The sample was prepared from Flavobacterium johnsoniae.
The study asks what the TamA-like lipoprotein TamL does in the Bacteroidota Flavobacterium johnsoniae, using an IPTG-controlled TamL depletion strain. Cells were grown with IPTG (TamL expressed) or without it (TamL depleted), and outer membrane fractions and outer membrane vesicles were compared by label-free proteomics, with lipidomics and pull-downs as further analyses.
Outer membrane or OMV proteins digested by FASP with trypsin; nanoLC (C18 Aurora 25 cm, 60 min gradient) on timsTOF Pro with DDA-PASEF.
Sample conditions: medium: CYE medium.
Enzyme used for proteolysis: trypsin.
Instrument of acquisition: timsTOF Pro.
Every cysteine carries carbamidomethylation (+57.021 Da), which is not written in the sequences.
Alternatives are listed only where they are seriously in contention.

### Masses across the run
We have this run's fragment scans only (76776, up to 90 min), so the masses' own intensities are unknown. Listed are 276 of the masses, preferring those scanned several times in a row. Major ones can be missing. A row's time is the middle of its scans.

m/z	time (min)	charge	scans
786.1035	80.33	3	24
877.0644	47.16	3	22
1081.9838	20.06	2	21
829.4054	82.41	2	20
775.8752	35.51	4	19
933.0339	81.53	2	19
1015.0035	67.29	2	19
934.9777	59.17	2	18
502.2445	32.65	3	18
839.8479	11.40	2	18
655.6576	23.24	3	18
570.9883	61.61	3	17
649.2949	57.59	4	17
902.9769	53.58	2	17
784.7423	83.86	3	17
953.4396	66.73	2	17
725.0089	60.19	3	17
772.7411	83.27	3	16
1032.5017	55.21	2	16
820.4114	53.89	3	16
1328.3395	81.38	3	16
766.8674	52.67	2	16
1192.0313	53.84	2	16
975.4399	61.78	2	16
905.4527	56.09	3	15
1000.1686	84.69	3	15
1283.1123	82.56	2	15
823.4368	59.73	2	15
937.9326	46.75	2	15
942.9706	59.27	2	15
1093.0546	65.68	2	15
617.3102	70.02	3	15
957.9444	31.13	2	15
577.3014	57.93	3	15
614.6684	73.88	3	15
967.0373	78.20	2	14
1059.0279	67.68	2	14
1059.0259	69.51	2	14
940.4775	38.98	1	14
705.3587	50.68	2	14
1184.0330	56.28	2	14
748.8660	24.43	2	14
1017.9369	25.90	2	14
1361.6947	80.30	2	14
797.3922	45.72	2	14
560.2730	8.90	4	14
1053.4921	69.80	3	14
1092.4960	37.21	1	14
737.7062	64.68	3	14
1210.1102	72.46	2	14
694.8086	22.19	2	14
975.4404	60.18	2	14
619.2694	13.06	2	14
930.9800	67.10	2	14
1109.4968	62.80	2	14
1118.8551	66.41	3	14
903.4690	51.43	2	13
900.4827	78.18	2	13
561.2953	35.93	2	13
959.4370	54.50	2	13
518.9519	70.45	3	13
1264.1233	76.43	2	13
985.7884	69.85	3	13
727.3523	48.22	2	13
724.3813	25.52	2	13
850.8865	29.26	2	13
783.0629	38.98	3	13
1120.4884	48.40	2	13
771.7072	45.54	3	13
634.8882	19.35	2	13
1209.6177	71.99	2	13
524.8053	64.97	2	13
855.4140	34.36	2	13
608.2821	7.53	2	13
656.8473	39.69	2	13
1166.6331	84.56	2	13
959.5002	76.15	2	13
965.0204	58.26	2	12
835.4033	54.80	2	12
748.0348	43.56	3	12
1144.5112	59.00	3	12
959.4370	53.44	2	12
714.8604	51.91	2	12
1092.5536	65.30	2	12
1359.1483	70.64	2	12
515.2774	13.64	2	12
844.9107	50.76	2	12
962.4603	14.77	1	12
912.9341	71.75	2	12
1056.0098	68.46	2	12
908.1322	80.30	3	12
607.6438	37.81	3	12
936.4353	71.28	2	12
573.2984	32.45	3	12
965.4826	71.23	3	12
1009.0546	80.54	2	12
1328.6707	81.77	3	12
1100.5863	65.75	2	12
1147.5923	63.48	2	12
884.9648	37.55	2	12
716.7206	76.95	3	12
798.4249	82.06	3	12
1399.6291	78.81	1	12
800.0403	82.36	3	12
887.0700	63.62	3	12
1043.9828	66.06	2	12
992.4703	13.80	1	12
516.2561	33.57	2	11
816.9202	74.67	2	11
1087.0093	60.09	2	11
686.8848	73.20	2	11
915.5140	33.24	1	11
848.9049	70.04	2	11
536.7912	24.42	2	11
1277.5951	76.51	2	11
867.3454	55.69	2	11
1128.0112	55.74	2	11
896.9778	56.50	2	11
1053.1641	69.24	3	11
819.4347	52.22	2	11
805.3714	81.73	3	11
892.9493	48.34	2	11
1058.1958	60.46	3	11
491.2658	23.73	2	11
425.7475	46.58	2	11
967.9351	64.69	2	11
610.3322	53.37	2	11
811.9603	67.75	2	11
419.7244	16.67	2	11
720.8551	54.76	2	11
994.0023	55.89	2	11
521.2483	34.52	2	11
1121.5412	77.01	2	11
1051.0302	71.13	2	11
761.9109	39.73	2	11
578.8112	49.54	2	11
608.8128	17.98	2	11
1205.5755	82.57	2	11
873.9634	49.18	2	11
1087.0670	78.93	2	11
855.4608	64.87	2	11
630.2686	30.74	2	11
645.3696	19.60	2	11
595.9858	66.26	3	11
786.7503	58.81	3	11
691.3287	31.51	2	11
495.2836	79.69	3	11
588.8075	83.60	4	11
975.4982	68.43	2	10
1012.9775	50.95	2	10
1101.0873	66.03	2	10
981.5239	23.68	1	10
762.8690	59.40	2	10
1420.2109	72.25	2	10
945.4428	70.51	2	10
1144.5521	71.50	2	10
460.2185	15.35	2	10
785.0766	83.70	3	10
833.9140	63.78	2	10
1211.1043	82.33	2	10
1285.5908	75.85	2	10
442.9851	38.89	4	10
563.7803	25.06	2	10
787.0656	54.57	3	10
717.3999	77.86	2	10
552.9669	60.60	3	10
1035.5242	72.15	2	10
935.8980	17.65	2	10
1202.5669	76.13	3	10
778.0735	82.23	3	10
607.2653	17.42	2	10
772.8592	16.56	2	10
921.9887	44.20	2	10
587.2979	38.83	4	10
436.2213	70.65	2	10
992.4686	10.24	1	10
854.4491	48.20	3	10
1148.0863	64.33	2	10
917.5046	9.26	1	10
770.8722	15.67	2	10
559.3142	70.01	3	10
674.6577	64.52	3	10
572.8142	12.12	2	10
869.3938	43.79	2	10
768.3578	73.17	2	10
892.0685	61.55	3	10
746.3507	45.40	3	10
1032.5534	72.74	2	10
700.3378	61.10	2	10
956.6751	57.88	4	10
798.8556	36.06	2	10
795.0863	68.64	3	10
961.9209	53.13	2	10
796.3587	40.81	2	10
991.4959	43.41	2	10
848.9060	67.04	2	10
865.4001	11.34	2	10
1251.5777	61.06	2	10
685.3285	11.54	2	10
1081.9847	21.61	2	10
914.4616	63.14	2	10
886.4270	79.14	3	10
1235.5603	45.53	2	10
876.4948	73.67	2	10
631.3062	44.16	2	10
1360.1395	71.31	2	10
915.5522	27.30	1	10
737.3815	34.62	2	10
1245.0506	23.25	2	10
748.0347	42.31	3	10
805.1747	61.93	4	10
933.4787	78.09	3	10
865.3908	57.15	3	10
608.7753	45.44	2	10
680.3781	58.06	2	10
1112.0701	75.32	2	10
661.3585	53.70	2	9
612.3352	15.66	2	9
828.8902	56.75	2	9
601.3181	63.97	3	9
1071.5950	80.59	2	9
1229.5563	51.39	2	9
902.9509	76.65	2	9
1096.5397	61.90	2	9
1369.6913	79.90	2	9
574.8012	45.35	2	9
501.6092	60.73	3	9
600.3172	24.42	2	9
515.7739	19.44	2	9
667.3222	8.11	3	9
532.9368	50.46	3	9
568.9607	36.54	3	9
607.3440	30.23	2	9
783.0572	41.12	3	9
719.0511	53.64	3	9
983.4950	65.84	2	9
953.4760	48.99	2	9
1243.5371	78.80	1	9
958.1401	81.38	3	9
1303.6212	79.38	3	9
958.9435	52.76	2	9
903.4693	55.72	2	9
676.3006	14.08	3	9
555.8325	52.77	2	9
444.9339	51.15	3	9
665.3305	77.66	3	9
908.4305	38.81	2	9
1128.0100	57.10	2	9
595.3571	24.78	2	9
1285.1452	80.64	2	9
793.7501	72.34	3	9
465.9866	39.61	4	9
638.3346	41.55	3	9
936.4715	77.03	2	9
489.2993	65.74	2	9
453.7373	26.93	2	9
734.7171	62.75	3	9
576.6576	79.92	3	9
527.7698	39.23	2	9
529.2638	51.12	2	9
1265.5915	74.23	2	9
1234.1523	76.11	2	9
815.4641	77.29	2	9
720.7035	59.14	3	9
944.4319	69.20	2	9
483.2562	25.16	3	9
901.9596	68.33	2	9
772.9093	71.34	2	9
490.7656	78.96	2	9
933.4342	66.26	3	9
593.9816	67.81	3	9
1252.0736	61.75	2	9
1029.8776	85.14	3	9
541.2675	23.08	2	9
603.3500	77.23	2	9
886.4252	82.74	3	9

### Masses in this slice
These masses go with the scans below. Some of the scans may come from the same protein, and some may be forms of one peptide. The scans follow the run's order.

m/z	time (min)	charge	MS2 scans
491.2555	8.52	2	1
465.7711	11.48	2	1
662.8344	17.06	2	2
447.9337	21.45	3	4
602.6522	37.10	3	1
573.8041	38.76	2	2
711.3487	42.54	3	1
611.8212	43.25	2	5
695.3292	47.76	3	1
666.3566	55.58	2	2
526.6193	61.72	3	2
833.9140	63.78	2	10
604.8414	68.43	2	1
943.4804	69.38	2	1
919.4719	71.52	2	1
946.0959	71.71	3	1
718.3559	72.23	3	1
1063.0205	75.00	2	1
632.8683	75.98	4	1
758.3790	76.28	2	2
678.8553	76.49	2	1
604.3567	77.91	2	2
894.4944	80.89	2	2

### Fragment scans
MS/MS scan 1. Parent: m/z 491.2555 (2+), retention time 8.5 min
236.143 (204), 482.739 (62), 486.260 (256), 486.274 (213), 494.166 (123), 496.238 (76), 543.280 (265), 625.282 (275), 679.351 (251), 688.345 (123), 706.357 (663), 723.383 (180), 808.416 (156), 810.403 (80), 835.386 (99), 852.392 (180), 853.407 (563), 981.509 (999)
Annotation: y4 = 496.238, b4 = 486.274, b5 +G = 543.280, b6 +Y = 706.357, b7 +E = 835.386, b6-H2O = 688.345, precursor-NH3 2+ = 482.739
Likeliest peptide: LRTDGYEK (confident)
Protein: Transcriptional regulator, LacI family (SAMN05444388_101541, A0A1M6QQ19)

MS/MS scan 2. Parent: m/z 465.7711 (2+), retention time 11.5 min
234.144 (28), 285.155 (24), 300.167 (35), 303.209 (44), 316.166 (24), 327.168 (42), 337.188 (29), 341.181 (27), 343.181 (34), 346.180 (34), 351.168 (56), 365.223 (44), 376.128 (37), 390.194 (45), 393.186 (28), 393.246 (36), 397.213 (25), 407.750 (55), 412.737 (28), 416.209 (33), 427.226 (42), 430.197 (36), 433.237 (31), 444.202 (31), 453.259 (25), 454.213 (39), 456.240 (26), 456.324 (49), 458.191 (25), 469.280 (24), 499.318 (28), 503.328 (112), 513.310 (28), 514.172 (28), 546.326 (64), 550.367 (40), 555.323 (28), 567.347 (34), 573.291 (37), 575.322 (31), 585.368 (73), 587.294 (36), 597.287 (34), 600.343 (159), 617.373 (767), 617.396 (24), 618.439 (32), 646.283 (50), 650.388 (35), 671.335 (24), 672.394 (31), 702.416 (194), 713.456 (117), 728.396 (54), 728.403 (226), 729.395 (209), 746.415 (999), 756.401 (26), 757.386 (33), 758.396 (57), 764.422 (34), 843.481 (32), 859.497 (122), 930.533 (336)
Annotation: y2 +KR = 303.209, y4 +SL = 503.328, y5 +N = 617.373, y6 +E = 746.415, y7 +L = 859.497, y5-NH3 = 600.343, y6-H2O = 728.403, y6-NH3 = 729.395, precursor = 930.533
Likeliest peptide: ALENSLKR (confident)
Protein: Protein tas (Fjoh_0830, A5FLP8)

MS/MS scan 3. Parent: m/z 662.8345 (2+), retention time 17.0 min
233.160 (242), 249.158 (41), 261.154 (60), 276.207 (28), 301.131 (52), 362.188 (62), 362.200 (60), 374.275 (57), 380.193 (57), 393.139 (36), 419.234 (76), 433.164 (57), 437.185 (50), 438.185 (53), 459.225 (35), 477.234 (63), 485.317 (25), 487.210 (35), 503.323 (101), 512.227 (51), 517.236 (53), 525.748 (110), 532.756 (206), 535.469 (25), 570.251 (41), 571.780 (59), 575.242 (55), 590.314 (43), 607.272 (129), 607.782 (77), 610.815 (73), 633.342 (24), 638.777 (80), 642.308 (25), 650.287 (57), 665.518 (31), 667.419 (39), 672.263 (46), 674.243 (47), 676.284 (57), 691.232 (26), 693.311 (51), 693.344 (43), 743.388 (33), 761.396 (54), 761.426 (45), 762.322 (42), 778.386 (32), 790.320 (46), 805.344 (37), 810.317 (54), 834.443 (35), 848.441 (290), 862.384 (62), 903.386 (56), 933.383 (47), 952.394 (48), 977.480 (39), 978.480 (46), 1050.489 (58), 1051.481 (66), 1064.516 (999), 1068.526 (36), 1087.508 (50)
Annotation: y3 +VKK = 374.275, y4 +E = 503.323, y6 +EE = 761.396, y7 +S = 848.441, y8 +E = 977.480, y9 +S = 1064.516, y9 2+ = 532.756, b4 = 477.234, b6 +SE = 693.311, y4-H2O = 485.317, y6-H2O = 743.388, b4-H2O = 459.225, b8-H2O = 933.383, a2 = 233.160, y8 13C = 978.480
Likeliest peptide: FISESEEEVKK (confident)
Protein: DNA polymerase III subunit alpha (Fjoh_1310, A5FKC9)

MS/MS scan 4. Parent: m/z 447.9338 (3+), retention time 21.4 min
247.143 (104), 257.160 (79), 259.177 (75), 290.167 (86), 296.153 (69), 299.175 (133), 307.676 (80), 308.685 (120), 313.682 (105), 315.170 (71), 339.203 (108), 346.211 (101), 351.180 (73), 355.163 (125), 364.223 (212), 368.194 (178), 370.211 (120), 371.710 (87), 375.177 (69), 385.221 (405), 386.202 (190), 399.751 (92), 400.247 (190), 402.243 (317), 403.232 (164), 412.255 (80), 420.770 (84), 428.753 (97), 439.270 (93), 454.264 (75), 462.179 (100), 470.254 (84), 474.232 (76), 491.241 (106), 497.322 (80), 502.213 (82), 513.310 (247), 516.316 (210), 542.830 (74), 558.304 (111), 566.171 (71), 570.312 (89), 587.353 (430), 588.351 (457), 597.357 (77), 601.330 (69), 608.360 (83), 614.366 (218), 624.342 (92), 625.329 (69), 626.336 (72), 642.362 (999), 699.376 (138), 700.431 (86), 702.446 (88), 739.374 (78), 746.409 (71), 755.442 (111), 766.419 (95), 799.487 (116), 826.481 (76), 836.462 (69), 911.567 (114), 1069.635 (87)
Annotation: y3 +AQK = 346.211, y4 +G = 403.232, y5 +L = 516.316, y6 +A = 587.353, y7 +I = 700.431, b3 +RID = 385.221, b4 +K = 513.310, b4 2+ = 257.160, b5 +E = 642.362, b6 +I = 755.442, b7 +A = 826.481, y4-NH3 = 386.202, b3-NH3 = 368.194, b5-H2O = 624.342, b5-NH3 = 625.329, a5 = 614.366, int LGAQ = 370.211
Likeliest peptide: RIDKEIALGAQK (confident)
Protein: tRNA (guanosine(18)-2'-O)-methyltransferase (trmH, A0A1M6WMH3)

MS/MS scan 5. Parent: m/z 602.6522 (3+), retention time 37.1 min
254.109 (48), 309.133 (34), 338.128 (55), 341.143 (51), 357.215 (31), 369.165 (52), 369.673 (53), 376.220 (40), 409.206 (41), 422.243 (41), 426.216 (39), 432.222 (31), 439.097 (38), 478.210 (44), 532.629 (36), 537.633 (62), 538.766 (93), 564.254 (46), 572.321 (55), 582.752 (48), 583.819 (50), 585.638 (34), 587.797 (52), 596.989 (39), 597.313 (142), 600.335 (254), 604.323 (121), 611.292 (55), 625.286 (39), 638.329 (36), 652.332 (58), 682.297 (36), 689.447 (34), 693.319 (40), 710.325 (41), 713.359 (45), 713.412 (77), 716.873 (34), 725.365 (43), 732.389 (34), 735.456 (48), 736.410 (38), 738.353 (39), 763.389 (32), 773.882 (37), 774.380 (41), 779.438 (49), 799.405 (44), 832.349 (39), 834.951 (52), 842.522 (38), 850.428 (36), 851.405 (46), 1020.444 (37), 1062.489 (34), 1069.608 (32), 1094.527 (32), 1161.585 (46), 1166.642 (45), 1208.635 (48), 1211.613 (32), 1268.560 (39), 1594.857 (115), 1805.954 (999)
Annotation: y5 = 600.335, y6 +I = 713.412, y6 2+ = 357.215, y9 +IDK = 1069.608, y15 2+ = 834.951, b3 +HNG = 309.133, b7 2+ = 369.165, b8 +I = 850.428, b12 2+ = 652.332, b14 2+ +QD = 773.882, y10-NH3 = 1166.642, y10-NH3 2+ = 583.819, b5-NH3 = 478.210, b10-NH3 2+ = 538.766, precursor-NH3 3+ = 596.989, precursor = 1805.954, int PQD = 341.143, b14 2+ 13C = 774.380
Likeliest peptide: HNGSVQNIDKIPQDLK (confident)
Protein: Ribonucleoside-diphosphate reductase (SAMN05444388_11141, A0A1M5T9S9)

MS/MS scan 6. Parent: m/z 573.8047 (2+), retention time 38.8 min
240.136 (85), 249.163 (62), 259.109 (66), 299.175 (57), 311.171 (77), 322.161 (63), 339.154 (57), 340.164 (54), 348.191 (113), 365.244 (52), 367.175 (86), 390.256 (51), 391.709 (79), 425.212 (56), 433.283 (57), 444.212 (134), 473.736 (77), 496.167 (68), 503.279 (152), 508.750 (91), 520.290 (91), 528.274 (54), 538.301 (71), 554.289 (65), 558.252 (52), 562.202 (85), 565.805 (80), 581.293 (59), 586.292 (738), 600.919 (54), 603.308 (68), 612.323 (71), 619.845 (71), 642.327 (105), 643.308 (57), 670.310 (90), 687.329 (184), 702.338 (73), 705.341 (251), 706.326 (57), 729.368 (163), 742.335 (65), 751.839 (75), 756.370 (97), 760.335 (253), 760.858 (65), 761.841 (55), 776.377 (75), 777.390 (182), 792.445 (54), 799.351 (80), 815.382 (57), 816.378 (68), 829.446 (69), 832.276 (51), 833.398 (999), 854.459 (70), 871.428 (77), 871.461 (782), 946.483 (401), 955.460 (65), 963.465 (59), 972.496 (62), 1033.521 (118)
Annotation: y4 = 503.279, y6 +SD = 705.341, y7 +A = 776.377, y8 +G = 833.398, y9 +I = 946.483, y10 +S = 1033.521, y6-H2O = 687.329, y8-H2O = 815.382, y8-NH3 = 816.378, y10-NH3 2+ = 508.750
Likeliest peptide: ISIGASDLNEK (confident)
Protein: Glucosylceramidase (SAMN05444388_101367, A0A1M5GEC4)

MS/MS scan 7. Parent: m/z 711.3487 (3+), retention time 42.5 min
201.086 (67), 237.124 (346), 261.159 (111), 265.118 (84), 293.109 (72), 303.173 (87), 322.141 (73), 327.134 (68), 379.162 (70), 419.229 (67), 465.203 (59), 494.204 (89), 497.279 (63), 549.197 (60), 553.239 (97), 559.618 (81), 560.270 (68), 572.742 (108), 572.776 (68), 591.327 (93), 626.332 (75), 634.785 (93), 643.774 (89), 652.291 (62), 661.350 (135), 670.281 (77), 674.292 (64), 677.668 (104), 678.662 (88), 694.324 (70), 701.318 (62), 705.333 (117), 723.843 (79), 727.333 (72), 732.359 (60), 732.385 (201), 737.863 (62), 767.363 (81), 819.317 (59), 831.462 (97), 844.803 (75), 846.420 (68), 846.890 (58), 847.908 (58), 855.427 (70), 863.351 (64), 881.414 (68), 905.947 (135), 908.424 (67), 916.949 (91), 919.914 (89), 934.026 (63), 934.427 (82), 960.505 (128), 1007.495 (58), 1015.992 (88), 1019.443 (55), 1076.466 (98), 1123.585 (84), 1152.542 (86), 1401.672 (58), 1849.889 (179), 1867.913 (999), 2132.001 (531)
Annotation: y2 +NK = 261.159, y4 +TG = 419.229, y6 +EL = 661.350, y7 +A = 732.385, y8 +V = 831.462, y9 +E = 960.505, y10 +Y = 1123.585, y11 2+ +K = 626.332, y15 2+ = 855.427, y16 2+ +T = 905.947, y17 +G = 1867.913, y18 2+ +Y = 1015.992, y18 3+ = 677.668, b2 +TY = 265.118, b3 +G = 322.141, y15-H2O 2+ = 846.420, y17-H2O = 1849.889, y18-NH3 2+ = 1007.495, b8-H2O = 863.351, b13-H2O 2+ = 727.333, a2 = 237.124, precursor-H2O 3+ = 705.333, int AE = 201.086
Likeliest peptide: TYGTNNTEKYEVAELTGNK (fairly confident)
Protein: Hypothetical lipoprotein (Fjoh_1606, A5FJI1)

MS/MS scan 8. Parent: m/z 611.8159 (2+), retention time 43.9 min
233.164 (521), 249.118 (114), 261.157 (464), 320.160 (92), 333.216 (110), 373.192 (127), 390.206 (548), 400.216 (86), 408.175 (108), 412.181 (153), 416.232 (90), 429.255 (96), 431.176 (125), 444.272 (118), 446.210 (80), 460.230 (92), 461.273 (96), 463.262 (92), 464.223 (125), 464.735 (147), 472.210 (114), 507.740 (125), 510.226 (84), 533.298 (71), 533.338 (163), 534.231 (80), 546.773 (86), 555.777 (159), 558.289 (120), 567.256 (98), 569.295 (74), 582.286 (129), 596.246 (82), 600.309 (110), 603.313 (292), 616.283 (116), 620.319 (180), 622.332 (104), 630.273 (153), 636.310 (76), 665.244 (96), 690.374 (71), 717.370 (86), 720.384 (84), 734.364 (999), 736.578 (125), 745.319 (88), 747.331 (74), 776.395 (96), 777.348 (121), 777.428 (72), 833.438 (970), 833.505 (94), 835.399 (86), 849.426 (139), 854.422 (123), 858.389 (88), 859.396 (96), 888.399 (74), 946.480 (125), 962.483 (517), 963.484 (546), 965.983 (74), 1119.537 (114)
Annotation: y3 +VSK = 333.216, y5 +AE = 533.298, y6 +S = 620.319, y7 +N = 734.364, y8 +V = 833.438, y9 +E = 962.483, b2 +LF = 261.157, b3 +E = 390.206, b5 +VN = 603.313, y10-NH3 2+ = 546.773, a2 = 233.164, y9 13C = 963.484
Likeliest peptide: LFEVNSAEVSK (confident)
Protein: Protein tas (Fjoh_0830, A5FLP8)

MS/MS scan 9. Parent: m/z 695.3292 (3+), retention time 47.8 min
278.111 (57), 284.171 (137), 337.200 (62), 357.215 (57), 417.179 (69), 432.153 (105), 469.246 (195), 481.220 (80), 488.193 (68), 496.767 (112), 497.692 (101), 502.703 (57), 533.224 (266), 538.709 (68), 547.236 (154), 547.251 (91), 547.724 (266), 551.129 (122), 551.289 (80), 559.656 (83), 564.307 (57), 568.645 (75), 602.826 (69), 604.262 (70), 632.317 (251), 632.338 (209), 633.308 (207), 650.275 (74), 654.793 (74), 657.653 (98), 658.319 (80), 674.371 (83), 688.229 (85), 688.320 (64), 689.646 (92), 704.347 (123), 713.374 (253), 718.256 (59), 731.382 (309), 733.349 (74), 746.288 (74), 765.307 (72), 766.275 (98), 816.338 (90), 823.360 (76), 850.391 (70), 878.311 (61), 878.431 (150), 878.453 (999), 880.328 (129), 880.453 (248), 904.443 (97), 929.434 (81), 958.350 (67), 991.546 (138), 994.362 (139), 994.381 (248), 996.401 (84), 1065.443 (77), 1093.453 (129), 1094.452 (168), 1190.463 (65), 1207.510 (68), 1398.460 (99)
Annotation: y2 +HK = 284.171, y4 +NA = 469.246, y5 +Y = 632.317, y6 +V = 731.382, y7 +F = 878.453, y8 +I = 991.546, y10 2+ +NV = 602.826, b2 +NY = 278.111, b5 +KDE = 650.275, b6 +D = 765.307, b7 +D = 880.328, b8 +N = 994.381, b8 2+ = 497.692, b9 +V = 1093.453, b9 2+ = 547.236, y3-H2O = 337.200, b7-NH3 2+ = 432.153, b9-NH3 2+ = 538.709, a9 = 1065.443, precursor-NH3 3+ = 689.646, b9 13C = 1094.452
Likeliest peptide: NYKDEDDNVIFVYNAHK (confident)
Protein: Uncharacterized protein (SAMN05444388_105106, A0A1M7BTM5)

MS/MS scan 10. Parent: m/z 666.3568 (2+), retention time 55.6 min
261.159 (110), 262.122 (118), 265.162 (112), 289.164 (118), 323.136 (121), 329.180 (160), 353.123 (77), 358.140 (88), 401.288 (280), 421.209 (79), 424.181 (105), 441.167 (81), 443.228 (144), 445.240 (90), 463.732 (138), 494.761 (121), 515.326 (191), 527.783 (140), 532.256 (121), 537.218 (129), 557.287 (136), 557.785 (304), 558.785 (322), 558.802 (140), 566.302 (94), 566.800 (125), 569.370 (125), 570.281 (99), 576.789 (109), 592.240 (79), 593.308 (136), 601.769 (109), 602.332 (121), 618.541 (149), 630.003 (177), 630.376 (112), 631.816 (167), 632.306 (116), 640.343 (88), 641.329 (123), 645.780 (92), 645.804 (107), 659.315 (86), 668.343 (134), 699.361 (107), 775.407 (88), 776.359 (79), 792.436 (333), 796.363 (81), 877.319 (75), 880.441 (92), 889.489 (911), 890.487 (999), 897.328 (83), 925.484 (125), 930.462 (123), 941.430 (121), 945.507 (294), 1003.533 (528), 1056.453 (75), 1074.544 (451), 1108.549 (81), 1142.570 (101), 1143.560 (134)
Annotation: y2 +NR = 289.164, y4 +LL = 515.326, y6 +YN = 792.436, y7 +P = 889.489, y7 2+ = 445.240, y8 +N = 1003.533, y9 2+ +Q = 566.302, b3 +TVQ = 329.180, b4 +N = 443.228, b8 = 930.462, y6-NH3 = 775.407, y9-NH3 2+ = 557.785, y9 2+ 13C = 566.800, y7 13C = 890.487
Likeliest peptide: TVQNPYNLLNR (confident)
Protein: Protein tas (Fjoh_0830, A5FLP8)

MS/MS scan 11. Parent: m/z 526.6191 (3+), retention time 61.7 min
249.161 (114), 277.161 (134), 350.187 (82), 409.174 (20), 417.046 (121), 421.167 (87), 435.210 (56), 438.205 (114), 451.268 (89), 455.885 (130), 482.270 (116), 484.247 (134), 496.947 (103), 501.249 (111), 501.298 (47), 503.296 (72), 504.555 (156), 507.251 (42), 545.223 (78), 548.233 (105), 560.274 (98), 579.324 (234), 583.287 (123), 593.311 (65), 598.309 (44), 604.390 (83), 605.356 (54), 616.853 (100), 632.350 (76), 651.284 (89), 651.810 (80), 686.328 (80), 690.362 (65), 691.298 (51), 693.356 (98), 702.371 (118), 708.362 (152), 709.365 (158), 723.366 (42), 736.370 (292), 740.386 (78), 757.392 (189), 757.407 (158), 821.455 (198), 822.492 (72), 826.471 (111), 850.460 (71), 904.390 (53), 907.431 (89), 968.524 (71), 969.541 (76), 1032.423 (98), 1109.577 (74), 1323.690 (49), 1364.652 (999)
Annotation: y3 +YLR = 451.268, y4 +Q = 579.324, y5 +E = 708.362, y6 +I = 821.455, y7 +F = 968.524, b4 = 482.270, b6 +QF = 757.392, b11 2+ = 702.371, y5-H2O = 690.362, b5-NH3 = 593.311, b6-NH3 = 740.386, b9-H2O = 1109.577, b11-H2O 2+ = 693.356, int PQQF = 501.249
Likeliest peptide: QKPQQFIEQYLR (confident)
Protein: YkgJ family cysteine cluster protein (SAMN05444388_1113, A0A1M5T644)

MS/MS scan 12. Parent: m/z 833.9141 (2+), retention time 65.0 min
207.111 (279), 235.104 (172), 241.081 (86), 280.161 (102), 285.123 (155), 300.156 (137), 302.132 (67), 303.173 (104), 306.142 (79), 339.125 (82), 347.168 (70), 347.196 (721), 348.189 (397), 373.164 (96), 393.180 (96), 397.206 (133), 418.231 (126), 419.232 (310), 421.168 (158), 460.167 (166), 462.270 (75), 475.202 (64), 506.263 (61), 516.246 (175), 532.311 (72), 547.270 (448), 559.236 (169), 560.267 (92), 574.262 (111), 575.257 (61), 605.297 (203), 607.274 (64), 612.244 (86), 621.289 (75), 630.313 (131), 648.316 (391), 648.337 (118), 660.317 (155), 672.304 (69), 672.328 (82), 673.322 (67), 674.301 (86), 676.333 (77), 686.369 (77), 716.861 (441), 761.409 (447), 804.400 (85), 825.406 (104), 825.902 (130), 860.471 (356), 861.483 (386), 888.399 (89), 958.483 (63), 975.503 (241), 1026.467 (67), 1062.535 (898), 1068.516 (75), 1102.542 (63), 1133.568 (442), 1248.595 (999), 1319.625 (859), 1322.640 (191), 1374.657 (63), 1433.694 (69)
Annotation: y3 +AEK = 347.196, y4 +A = 418.231, y5 +E = 547.270, y6 +T = 648.316, y7 +L = 761.409, y8 +V = 860.471, y9 +D = 975.503, y10 +S = 1062.535, y11 +A = 1133.568, y12 +D = 1248.595, y13 +A = 1319.625, y13 2+ = 660.317, y14 2+ +I = 716.861, b2 +AY = 235.104, b3 +I = 348.189, b4 +A = 419.232, b6 +DA = 605.297, y6-H2O = 630.313, y9-NH3 = 958.483, b5-H2O = 516.246, b9-H2O = 888.399, b11-H2O = 1102.542, a2 = 207.111, precursor-NH3 2+ = 825.406, int IAD = 300.156, int SDV = 302.132, precursor-NH3 2+ 13C = 825.902
Likeliest peptide: AYIADASDVLTEAAEK (confident)
Protein: GspD-like type II secretion system secretin protein (Fjoh_0618, A5FMB4)

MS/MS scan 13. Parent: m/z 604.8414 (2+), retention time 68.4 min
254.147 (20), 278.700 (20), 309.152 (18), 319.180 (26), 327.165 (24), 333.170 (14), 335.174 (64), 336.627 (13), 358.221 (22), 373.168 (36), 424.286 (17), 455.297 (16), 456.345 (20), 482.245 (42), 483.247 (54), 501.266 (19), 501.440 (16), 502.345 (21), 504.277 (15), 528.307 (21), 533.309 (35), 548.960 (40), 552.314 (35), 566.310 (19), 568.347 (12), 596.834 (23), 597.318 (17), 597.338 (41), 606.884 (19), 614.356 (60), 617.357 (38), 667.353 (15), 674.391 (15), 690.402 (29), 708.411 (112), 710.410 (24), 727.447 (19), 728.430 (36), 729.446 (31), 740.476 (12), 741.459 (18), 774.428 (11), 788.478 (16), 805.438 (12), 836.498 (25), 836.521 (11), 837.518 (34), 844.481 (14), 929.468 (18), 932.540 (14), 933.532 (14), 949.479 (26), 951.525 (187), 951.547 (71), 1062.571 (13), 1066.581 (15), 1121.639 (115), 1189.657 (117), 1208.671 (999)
Annotation: y3 +GMK = 335.174, y4 +F = 482.245, y6 +LL = 708.411, y7 +K = 836.498, y8 +D = 951.525, y10 +GI = 1121.639, b4 = 373.168, b5 +K = 501.266, b6 +L = 614.356, b7 +L = 727.447, b10 +FGM = 1062.571, y8-H2O = 933.532, y10-H2O 2+ = 552.314, b5-H2O = 483.247, b6-NH3 = 597.318, b7-NH3 = 710.410, precursor = 1208.671
Likeliest peptide: SGIDKLLFGMK (confident)
Protein: Uncharacterized protein (SAMN05444388_105106, A0A1M7BTM5)

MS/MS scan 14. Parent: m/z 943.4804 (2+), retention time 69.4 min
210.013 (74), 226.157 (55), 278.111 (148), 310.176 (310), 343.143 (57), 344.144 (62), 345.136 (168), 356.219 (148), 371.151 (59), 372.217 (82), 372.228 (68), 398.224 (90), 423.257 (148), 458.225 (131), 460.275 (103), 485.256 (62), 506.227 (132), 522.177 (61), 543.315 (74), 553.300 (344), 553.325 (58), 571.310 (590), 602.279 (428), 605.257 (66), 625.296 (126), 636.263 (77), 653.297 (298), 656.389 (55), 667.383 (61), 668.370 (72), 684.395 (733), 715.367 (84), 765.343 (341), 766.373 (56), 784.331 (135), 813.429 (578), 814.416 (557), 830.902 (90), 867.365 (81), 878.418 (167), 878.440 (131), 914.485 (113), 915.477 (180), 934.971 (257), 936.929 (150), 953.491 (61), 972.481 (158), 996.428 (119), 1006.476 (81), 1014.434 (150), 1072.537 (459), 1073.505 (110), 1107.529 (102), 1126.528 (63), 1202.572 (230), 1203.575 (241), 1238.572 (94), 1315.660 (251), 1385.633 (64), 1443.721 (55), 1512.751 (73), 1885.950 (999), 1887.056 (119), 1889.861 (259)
Annotation: y2 +YK = 310.176, y3 +L = 423.257, y6 +PYM = 814.416, y7 +T = 915.477, y8 +G = 972.481, y10 +ET = 1202.572, y11 +I = 1315.660, y12 +Q = 1443.721, b3 +ILE = 356.219, b5 +SQ = 571.310, b6 +I = 684.395, b7 +E = 813.429, b8 +T = 914.485, b10 +GT = 1072.537, y13-H2O = 1512.751, y15-NH3 2+ = 878.418, b5-H2O = 553.300, b9-H2O = 953.491, a5 = 543.315, precursor-NH3 2+ = 934.971, precursor = 1885.950, int LESQ = 458.225, y10 13C = 1203.575
Likeliest peptide: ILESQIETGTPYMLYK (confident)
Protein: Ribonucleoside-diphosphate reductase (SAMN05444388_11141, A0A1M5T9S9)

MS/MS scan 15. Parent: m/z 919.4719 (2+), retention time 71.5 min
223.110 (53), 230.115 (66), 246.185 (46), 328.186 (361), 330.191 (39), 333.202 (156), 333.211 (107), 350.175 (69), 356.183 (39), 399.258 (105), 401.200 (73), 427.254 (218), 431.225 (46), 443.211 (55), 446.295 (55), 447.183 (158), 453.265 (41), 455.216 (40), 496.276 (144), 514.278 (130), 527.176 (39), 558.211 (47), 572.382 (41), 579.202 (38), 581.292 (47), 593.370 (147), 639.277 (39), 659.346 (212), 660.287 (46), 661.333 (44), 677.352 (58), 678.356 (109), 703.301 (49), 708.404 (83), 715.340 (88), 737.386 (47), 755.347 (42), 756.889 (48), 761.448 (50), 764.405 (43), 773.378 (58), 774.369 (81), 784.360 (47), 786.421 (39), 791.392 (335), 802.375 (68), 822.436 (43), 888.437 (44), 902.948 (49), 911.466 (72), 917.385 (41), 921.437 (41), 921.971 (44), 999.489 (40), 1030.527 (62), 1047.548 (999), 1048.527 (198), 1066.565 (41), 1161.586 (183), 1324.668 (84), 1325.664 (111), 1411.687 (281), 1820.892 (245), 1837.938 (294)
Annotation: y2 +VK = 246.185, y3 +S = 333.211, y4 +L = 446.295, y5 +F = 593.370, y6 +D = 708.404, y7 +N = 822.436, y9 +PQ = 1047.548, y10 +N = 1161.586, y10 2+ = 581.292, y11 +Y = 1324.668, y12 +S = 1411.687, b3 +VID = 328.186, b4 +V = 427.254, b5 +S = 514.278, b6 +Y = 677.352, b7 +N = 791.392, b8 +P = 888.437, y9-NH3 = 1030.527, b5-H2O = 496.276, b6-H2O = 659.346, b7-H2O = 773.378, b7-NH3 = 774.369, b9-NH3 = 999.489, a4 = 399.258, precursor = 1837.938, int PQNDFL = 715.340, y11 13C = 1325.664
Likeliest peptide: VIDVSYNPQNDFLSVK (confident)
Protein: GspD-like type II secretion system secretin protein (Fjoh_0618, A5FMB4)

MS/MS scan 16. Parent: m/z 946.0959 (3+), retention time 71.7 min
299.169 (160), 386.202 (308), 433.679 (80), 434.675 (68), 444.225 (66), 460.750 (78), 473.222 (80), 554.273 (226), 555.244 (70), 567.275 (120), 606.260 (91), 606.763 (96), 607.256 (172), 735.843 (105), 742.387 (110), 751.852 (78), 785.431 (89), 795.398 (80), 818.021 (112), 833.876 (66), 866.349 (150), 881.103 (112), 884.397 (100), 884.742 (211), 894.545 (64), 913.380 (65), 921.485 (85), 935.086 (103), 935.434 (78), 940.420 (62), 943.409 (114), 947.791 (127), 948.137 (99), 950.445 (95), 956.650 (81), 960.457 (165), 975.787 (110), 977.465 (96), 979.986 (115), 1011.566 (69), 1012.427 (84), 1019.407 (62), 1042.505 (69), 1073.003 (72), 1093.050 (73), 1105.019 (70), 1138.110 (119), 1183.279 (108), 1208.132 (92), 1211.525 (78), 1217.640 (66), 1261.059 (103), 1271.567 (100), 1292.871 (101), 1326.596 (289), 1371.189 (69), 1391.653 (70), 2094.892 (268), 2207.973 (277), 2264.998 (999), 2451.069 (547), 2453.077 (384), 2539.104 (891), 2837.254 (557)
Annotation: y8 = 866.349, y8 2+ = 433.679, y11 +PFT = 1211.525, y11 2+ = 606.260, y13 2+ +YK = 751.852, y17 2+ = 1012.427, y18 +A = 2094.892, y19 +L = 2207.973, y20 +G = 2264.998, y21 +W = 2451.069, y23 3+ +LS = 884.397, b3 +NAL = 299.169, b4 +S = 386.202, b7 +WGL = 742.387, b10 +AND = 1042.505, b16 2+ = 935.434, y22-NH3 2+ = 1261.059, b5-H2O = 554.273, b17-NH3 2+ = 977.465, precursor-NH3 3+ = 940.420, int LSWG = 444.225, y11 2+ 13C = 606.763
Likeliest peptide: NALSWGLANDEYYKPFTPGGCSTCK (fairly confident)
Protein: Glucosylceramidase (SAMN05444388_101367, A0A1M5GEC4)

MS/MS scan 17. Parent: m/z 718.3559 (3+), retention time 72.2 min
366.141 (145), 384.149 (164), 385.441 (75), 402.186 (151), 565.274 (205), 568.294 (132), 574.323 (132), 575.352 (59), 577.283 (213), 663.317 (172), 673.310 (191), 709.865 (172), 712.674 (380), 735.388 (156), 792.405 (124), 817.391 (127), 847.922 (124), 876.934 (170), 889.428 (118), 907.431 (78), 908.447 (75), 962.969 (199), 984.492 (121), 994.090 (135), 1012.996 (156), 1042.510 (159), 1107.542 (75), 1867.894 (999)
Annotation: y5 = 575.352, y6 +C = 735.388, y7 +G = 792.405, y8 +D = 907.431, y10 +TV = 1107.542, y15 2+ = 876.934, y16 +D = 1867.894, y8-H2O = 889.428, b9-H2O 2+ = 565.274, precursor-NH3 3+ = 712.674
Likeliest peptide: WVDINRFDTVDGCISSLR (fairly confident)
Protein: tRNA (guanosine(18)-2'-O)-methyltransferase (trmH, A0A1M6WMH3)

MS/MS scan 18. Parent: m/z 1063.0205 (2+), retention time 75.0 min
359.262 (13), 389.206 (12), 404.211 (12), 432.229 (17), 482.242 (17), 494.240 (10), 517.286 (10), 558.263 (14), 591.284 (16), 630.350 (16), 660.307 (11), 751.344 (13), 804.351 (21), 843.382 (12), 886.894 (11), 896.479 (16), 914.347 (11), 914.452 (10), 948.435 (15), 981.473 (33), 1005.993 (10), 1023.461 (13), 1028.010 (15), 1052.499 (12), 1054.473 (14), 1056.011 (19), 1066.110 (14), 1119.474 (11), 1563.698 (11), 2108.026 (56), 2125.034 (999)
Annotation: none
Likeliest peptide: unidentified

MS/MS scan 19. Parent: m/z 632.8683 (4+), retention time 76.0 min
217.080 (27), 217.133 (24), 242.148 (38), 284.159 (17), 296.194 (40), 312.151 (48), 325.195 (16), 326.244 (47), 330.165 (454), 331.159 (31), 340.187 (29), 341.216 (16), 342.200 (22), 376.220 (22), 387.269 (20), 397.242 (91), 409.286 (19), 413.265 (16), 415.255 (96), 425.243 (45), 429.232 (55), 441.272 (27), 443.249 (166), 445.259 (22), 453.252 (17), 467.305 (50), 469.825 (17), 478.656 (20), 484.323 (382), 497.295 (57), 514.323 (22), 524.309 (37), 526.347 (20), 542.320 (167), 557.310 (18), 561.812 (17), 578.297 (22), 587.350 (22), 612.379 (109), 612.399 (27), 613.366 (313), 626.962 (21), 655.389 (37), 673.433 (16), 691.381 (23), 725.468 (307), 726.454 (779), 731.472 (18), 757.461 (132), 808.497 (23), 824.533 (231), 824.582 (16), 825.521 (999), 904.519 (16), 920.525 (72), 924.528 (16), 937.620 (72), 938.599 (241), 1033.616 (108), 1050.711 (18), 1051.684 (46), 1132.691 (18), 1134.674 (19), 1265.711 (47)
Annotation: none
Likeliest peptide: unknown

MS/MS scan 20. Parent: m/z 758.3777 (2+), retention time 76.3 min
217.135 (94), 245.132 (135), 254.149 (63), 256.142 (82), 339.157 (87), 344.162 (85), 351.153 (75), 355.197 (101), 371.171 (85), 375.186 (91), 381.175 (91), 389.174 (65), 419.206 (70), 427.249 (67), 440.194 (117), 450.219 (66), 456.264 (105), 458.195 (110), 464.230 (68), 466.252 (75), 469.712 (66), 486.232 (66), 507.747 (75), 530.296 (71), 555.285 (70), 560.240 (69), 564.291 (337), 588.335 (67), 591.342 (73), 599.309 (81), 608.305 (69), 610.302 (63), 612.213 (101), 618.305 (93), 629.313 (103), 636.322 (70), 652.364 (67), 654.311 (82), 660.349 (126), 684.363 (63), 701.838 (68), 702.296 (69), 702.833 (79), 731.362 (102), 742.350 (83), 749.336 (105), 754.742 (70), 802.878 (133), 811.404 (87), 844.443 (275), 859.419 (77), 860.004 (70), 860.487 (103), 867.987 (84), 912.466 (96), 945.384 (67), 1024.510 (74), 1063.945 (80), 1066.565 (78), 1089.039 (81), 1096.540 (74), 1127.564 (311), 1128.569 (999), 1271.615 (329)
Annotation: y3 +WMK = 464.230, y5 +PV = 660.349, y7 +SP = 844.443, y9 +PW = 1127.564, y9 2+ = 564.291, y11 +GS = 1271.615, y11 2+ = 636.322, y12 2+ +M = 701.838, b2 +IM = 245.132, b5 +GSP = 486.232, y9-H2O 2+ = 555.285, b4-H2O = 371.171, b6-H2O = 654.311, a2 = 217.135
Likeliest peptide: IMGSPWSPPVWMK (confident)
Protein: Glucosylceramidase (SAMN05444388_101367, A0A1M5GEC4)

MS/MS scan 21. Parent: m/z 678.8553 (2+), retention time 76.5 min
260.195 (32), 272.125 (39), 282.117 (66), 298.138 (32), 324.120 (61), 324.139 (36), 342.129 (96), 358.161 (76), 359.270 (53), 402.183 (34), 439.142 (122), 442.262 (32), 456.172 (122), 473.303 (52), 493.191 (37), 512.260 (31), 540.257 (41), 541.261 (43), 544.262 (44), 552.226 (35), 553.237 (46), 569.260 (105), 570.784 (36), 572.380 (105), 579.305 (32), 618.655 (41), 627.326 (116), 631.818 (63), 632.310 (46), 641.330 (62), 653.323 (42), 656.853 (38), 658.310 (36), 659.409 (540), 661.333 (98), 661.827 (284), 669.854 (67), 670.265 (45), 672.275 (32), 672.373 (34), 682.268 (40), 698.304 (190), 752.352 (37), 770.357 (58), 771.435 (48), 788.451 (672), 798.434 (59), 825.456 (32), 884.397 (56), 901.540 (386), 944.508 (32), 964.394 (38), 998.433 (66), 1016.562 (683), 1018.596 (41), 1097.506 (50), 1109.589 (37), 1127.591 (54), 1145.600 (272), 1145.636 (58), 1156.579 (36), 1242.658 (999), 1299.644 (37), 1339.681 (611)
Annotation: y2 +IK = 260.195, y6 = 659.409, y11 = 1242.658, b6 = 698.304, b10 = 1097.506, y4-NH3 = 442.262, precursor-H2O 2+ = 669.854
Likeliest peptide: NMFFTGVTAQIK (tentative)
Protein: Alginate export (SAMN05444388_11451, A0A1M5UM38), if the peptide is right

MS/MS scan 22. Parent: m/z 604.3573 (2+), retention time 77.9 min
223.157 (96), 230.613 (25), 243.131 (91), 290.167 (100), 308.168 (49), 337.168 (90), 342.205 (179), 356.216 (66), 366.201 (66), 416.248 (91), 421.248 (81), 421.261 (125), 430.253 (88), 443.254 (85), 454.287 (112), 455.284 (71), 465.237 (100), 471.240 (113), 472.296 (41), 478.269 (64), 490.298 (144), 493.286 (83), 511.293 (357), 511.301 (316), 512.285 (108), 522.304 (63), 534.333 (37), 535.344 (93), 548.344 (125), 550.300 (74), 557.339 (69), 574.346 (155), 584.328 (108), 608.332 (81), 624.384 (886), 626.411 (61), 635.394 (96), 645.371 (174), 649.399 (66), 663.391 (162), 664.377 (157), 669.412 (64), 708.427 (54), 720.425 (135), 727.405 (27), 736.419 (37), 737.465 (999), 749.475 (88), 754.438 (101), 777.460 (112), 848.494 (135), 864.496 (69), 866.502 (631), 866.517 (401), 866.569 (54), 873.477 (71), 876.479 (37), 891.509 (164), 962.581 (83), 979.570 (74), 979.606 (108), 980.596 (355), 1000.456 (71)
Annotation: y5 = 511.301, y6 +L = 624.384, y7 +L = 737.465, y8 +E = 866.517, y9 +L = 979.606, y9 2+ = 490.298, b3 +DIL = 342.205, b4 +E = 471.240, b5 +L = 584.328, b7 +LG = 754.438, b8 +H = 891.509, y8-H2O = 848.494, y9-NH3 = 962.581, b7-H2O = 736.419, b8-H2O = 873.477, b10-H2O 2+ = 522.304, a4 = 443.254, int LLGH = 421.261
Likeliest peptide: DILELLGHIGK (confident)
Protein: Peptidyl-prolyl cis-trans isomerase (Fjoh_3911, A5FCZ3)

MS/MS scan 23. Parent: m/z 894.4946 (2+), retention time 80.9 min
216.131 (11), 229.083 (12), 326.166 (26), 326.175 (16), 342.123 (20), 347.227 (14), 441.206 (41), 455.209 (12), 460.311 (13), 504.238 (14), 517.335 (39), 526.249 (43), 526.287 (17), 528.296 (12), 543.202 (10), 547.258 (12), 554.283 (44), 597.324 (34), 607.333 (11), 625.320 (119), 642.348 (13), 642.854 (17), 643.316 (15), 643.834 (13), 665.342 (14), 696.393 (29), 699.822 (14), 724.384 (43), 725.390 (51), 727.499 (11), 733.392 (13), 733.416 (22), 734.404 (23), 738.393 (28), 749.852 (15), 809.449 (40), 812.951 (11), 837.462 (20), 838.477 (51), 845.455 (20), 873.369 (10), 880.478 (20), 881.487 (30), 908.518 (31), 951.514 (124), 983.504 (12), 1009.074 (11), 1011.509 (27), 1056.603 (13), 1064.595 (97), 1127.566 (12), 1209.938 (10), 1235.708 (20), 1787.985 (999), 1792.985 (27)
Annotation: y3 +ISK = 347.227, y4 +I = 460.311, y5 +G = 517.335, y7 +TD = 733.416, y8 +F = 880.478, y9 +A = 951.514, y10 +I = 1064.595, b3 +VPE = 326.175, b4 +D = 441.206, b5 +L = 554.283, b6 +A = 625.320, b7 +V = 724.384, b8 +I = 837.462, b9 +A = 908.518, y2-H2O = 216.131, a5 = 526.287, a6 = 597.324, a7 = 696.393, precursor = 1787.985, int PEDLA = 526.249
Likeliest peptide: VPEDLAVIAFTDGIISK (confident)
Protein: Transcriptional regulator, LacI family (SAMN05444388_101541, A0A1M6QQ19)

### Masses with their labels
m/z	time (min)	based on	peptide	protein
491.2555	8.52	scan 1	LRTDGYEK	Transcriptional regulator, LacI family (A0A1M6QQ19)
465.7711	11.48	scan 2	ALENSLKR	Protein tas (A5FLP8)
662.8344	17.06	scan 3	FISESEEEVKK	DNA polymerase III subunit alpha (A5FKC9)
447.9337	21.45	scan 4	RIDKEIALGAQK	trmH
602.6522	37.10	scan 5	HNGSVQNIDKIPQDLK	Ribonucleoside-diphosphate reductase (A0A1M5T9S9)
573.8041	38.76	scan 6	ISIGASDLNEK	Glucosylceramidase (A0A1M5GEC4)
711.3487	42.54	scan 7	TYGTNNTEKYEVAELTGNK	Hypothetical lipoprotein (A5FJI1)
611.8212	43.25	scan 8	LFEVNSAEVSK	Protein tas (A5FLP8)
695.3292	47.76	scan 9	NYKDEDDNVIFVYNAHK	Uncharacterized protein (A0A1M7BTM5)
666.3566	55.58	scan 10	TVQNPYNLLNR	Protein tas (A5FLP8)
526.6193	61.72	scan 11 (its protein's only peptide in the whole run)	QKPQQFIEQYLR	YkgJ family cysteine cluster protein (A0A1M5T644) (rests on one peptide)
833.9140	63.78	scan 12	AYIADASDVLTEAAEK	GspD-like type II secretion system secretin protein (A5FMB4)
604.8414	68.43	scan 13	SGIDKLLFGMK	Uncharacterized protein (A0A1M7BTM5)
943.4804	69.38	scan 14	ILESQIETGTPYMLYK	Ribonucleoside-diphosphate reductase (A0A1M5T9S9)
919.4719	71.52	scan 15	VIDVSYNPQNDFLSVK	GspD-like type II secretion system secretin protein (A5FMB4)
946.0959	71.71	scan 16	NALSWGLANDEYYKPFTPGGCSTCK	Glucosylceramidase (A0A1M5GEC4)
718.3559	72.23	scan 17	WVDINRFDTVDGCISSLR	trmH
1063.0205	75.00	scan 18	unlabelled	-
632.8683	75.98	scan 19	unlabelled	-
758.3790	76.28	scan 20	IMGSPWSPPVWMK	Glucosylceramidase (A0A1M5GEC4)
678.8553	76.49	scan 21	NMFFTGVTAQIK (uncertain)	Alginate export (A0A1M5UM38), if the peptide is right
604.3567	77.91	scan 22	DILELLGHIGK	Peptidyl-prolyl cis-trans isomerase (A5FCZ3)
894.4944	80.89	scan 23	VPEDLAVIAFTDGIISK	Transcriptional regulator, LacI family (A0A1M6QQ19)

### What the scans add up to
- Scans 1 and 23: 2 peptides of Transcriptional regulator, LacI family (SAMN05444388_101541, A0A1M6QQ19). These scans cover residues 201-208 and 269-285 of its 343 residues.
- Scans 2, 8 and 10: 3 peptides of Protein tas (Fjoh_0830, A5FLP8). These scans cover residues 112-119 and 202-223 of its 345 residues.
- Scans 4 and 17: 2 peptides of tRNA (guanosine(18)-2'-O)-methyltransferase (trmH, A0A1M6WMH3). These scans cover residues 71-100 of its 220 residues.
- Scans 5 and 14: 2 peptides of Ribonucleoside-diphosphate reductase (SAMN05444388_11141, A0A1M5T9S9). These scans cover residues 392-407 and 663-678 of its 797 residues.
- Scans 6, 16 and 20: 3 peptides of Glucosylceramidase (SAMN05444388_101367, A0A1M5GEC4). These scans cover residues 110-120, 164-176 and 346-370 of its 461 residues.
- Scans 9 and 13: 2 peptides of Uncharacterized protein (SAMN05444388_105106, A0A1M7BTM5). These scans cover residues 7-17 and 31-47 of its 147 residues.
- Scans 12 and 15: 2 peptides of GspD-like type II secretion system secretin protein (Fjoh_0618, A5FMB4). These scans cover residues 128-143 and 253-268 of its 634 residues.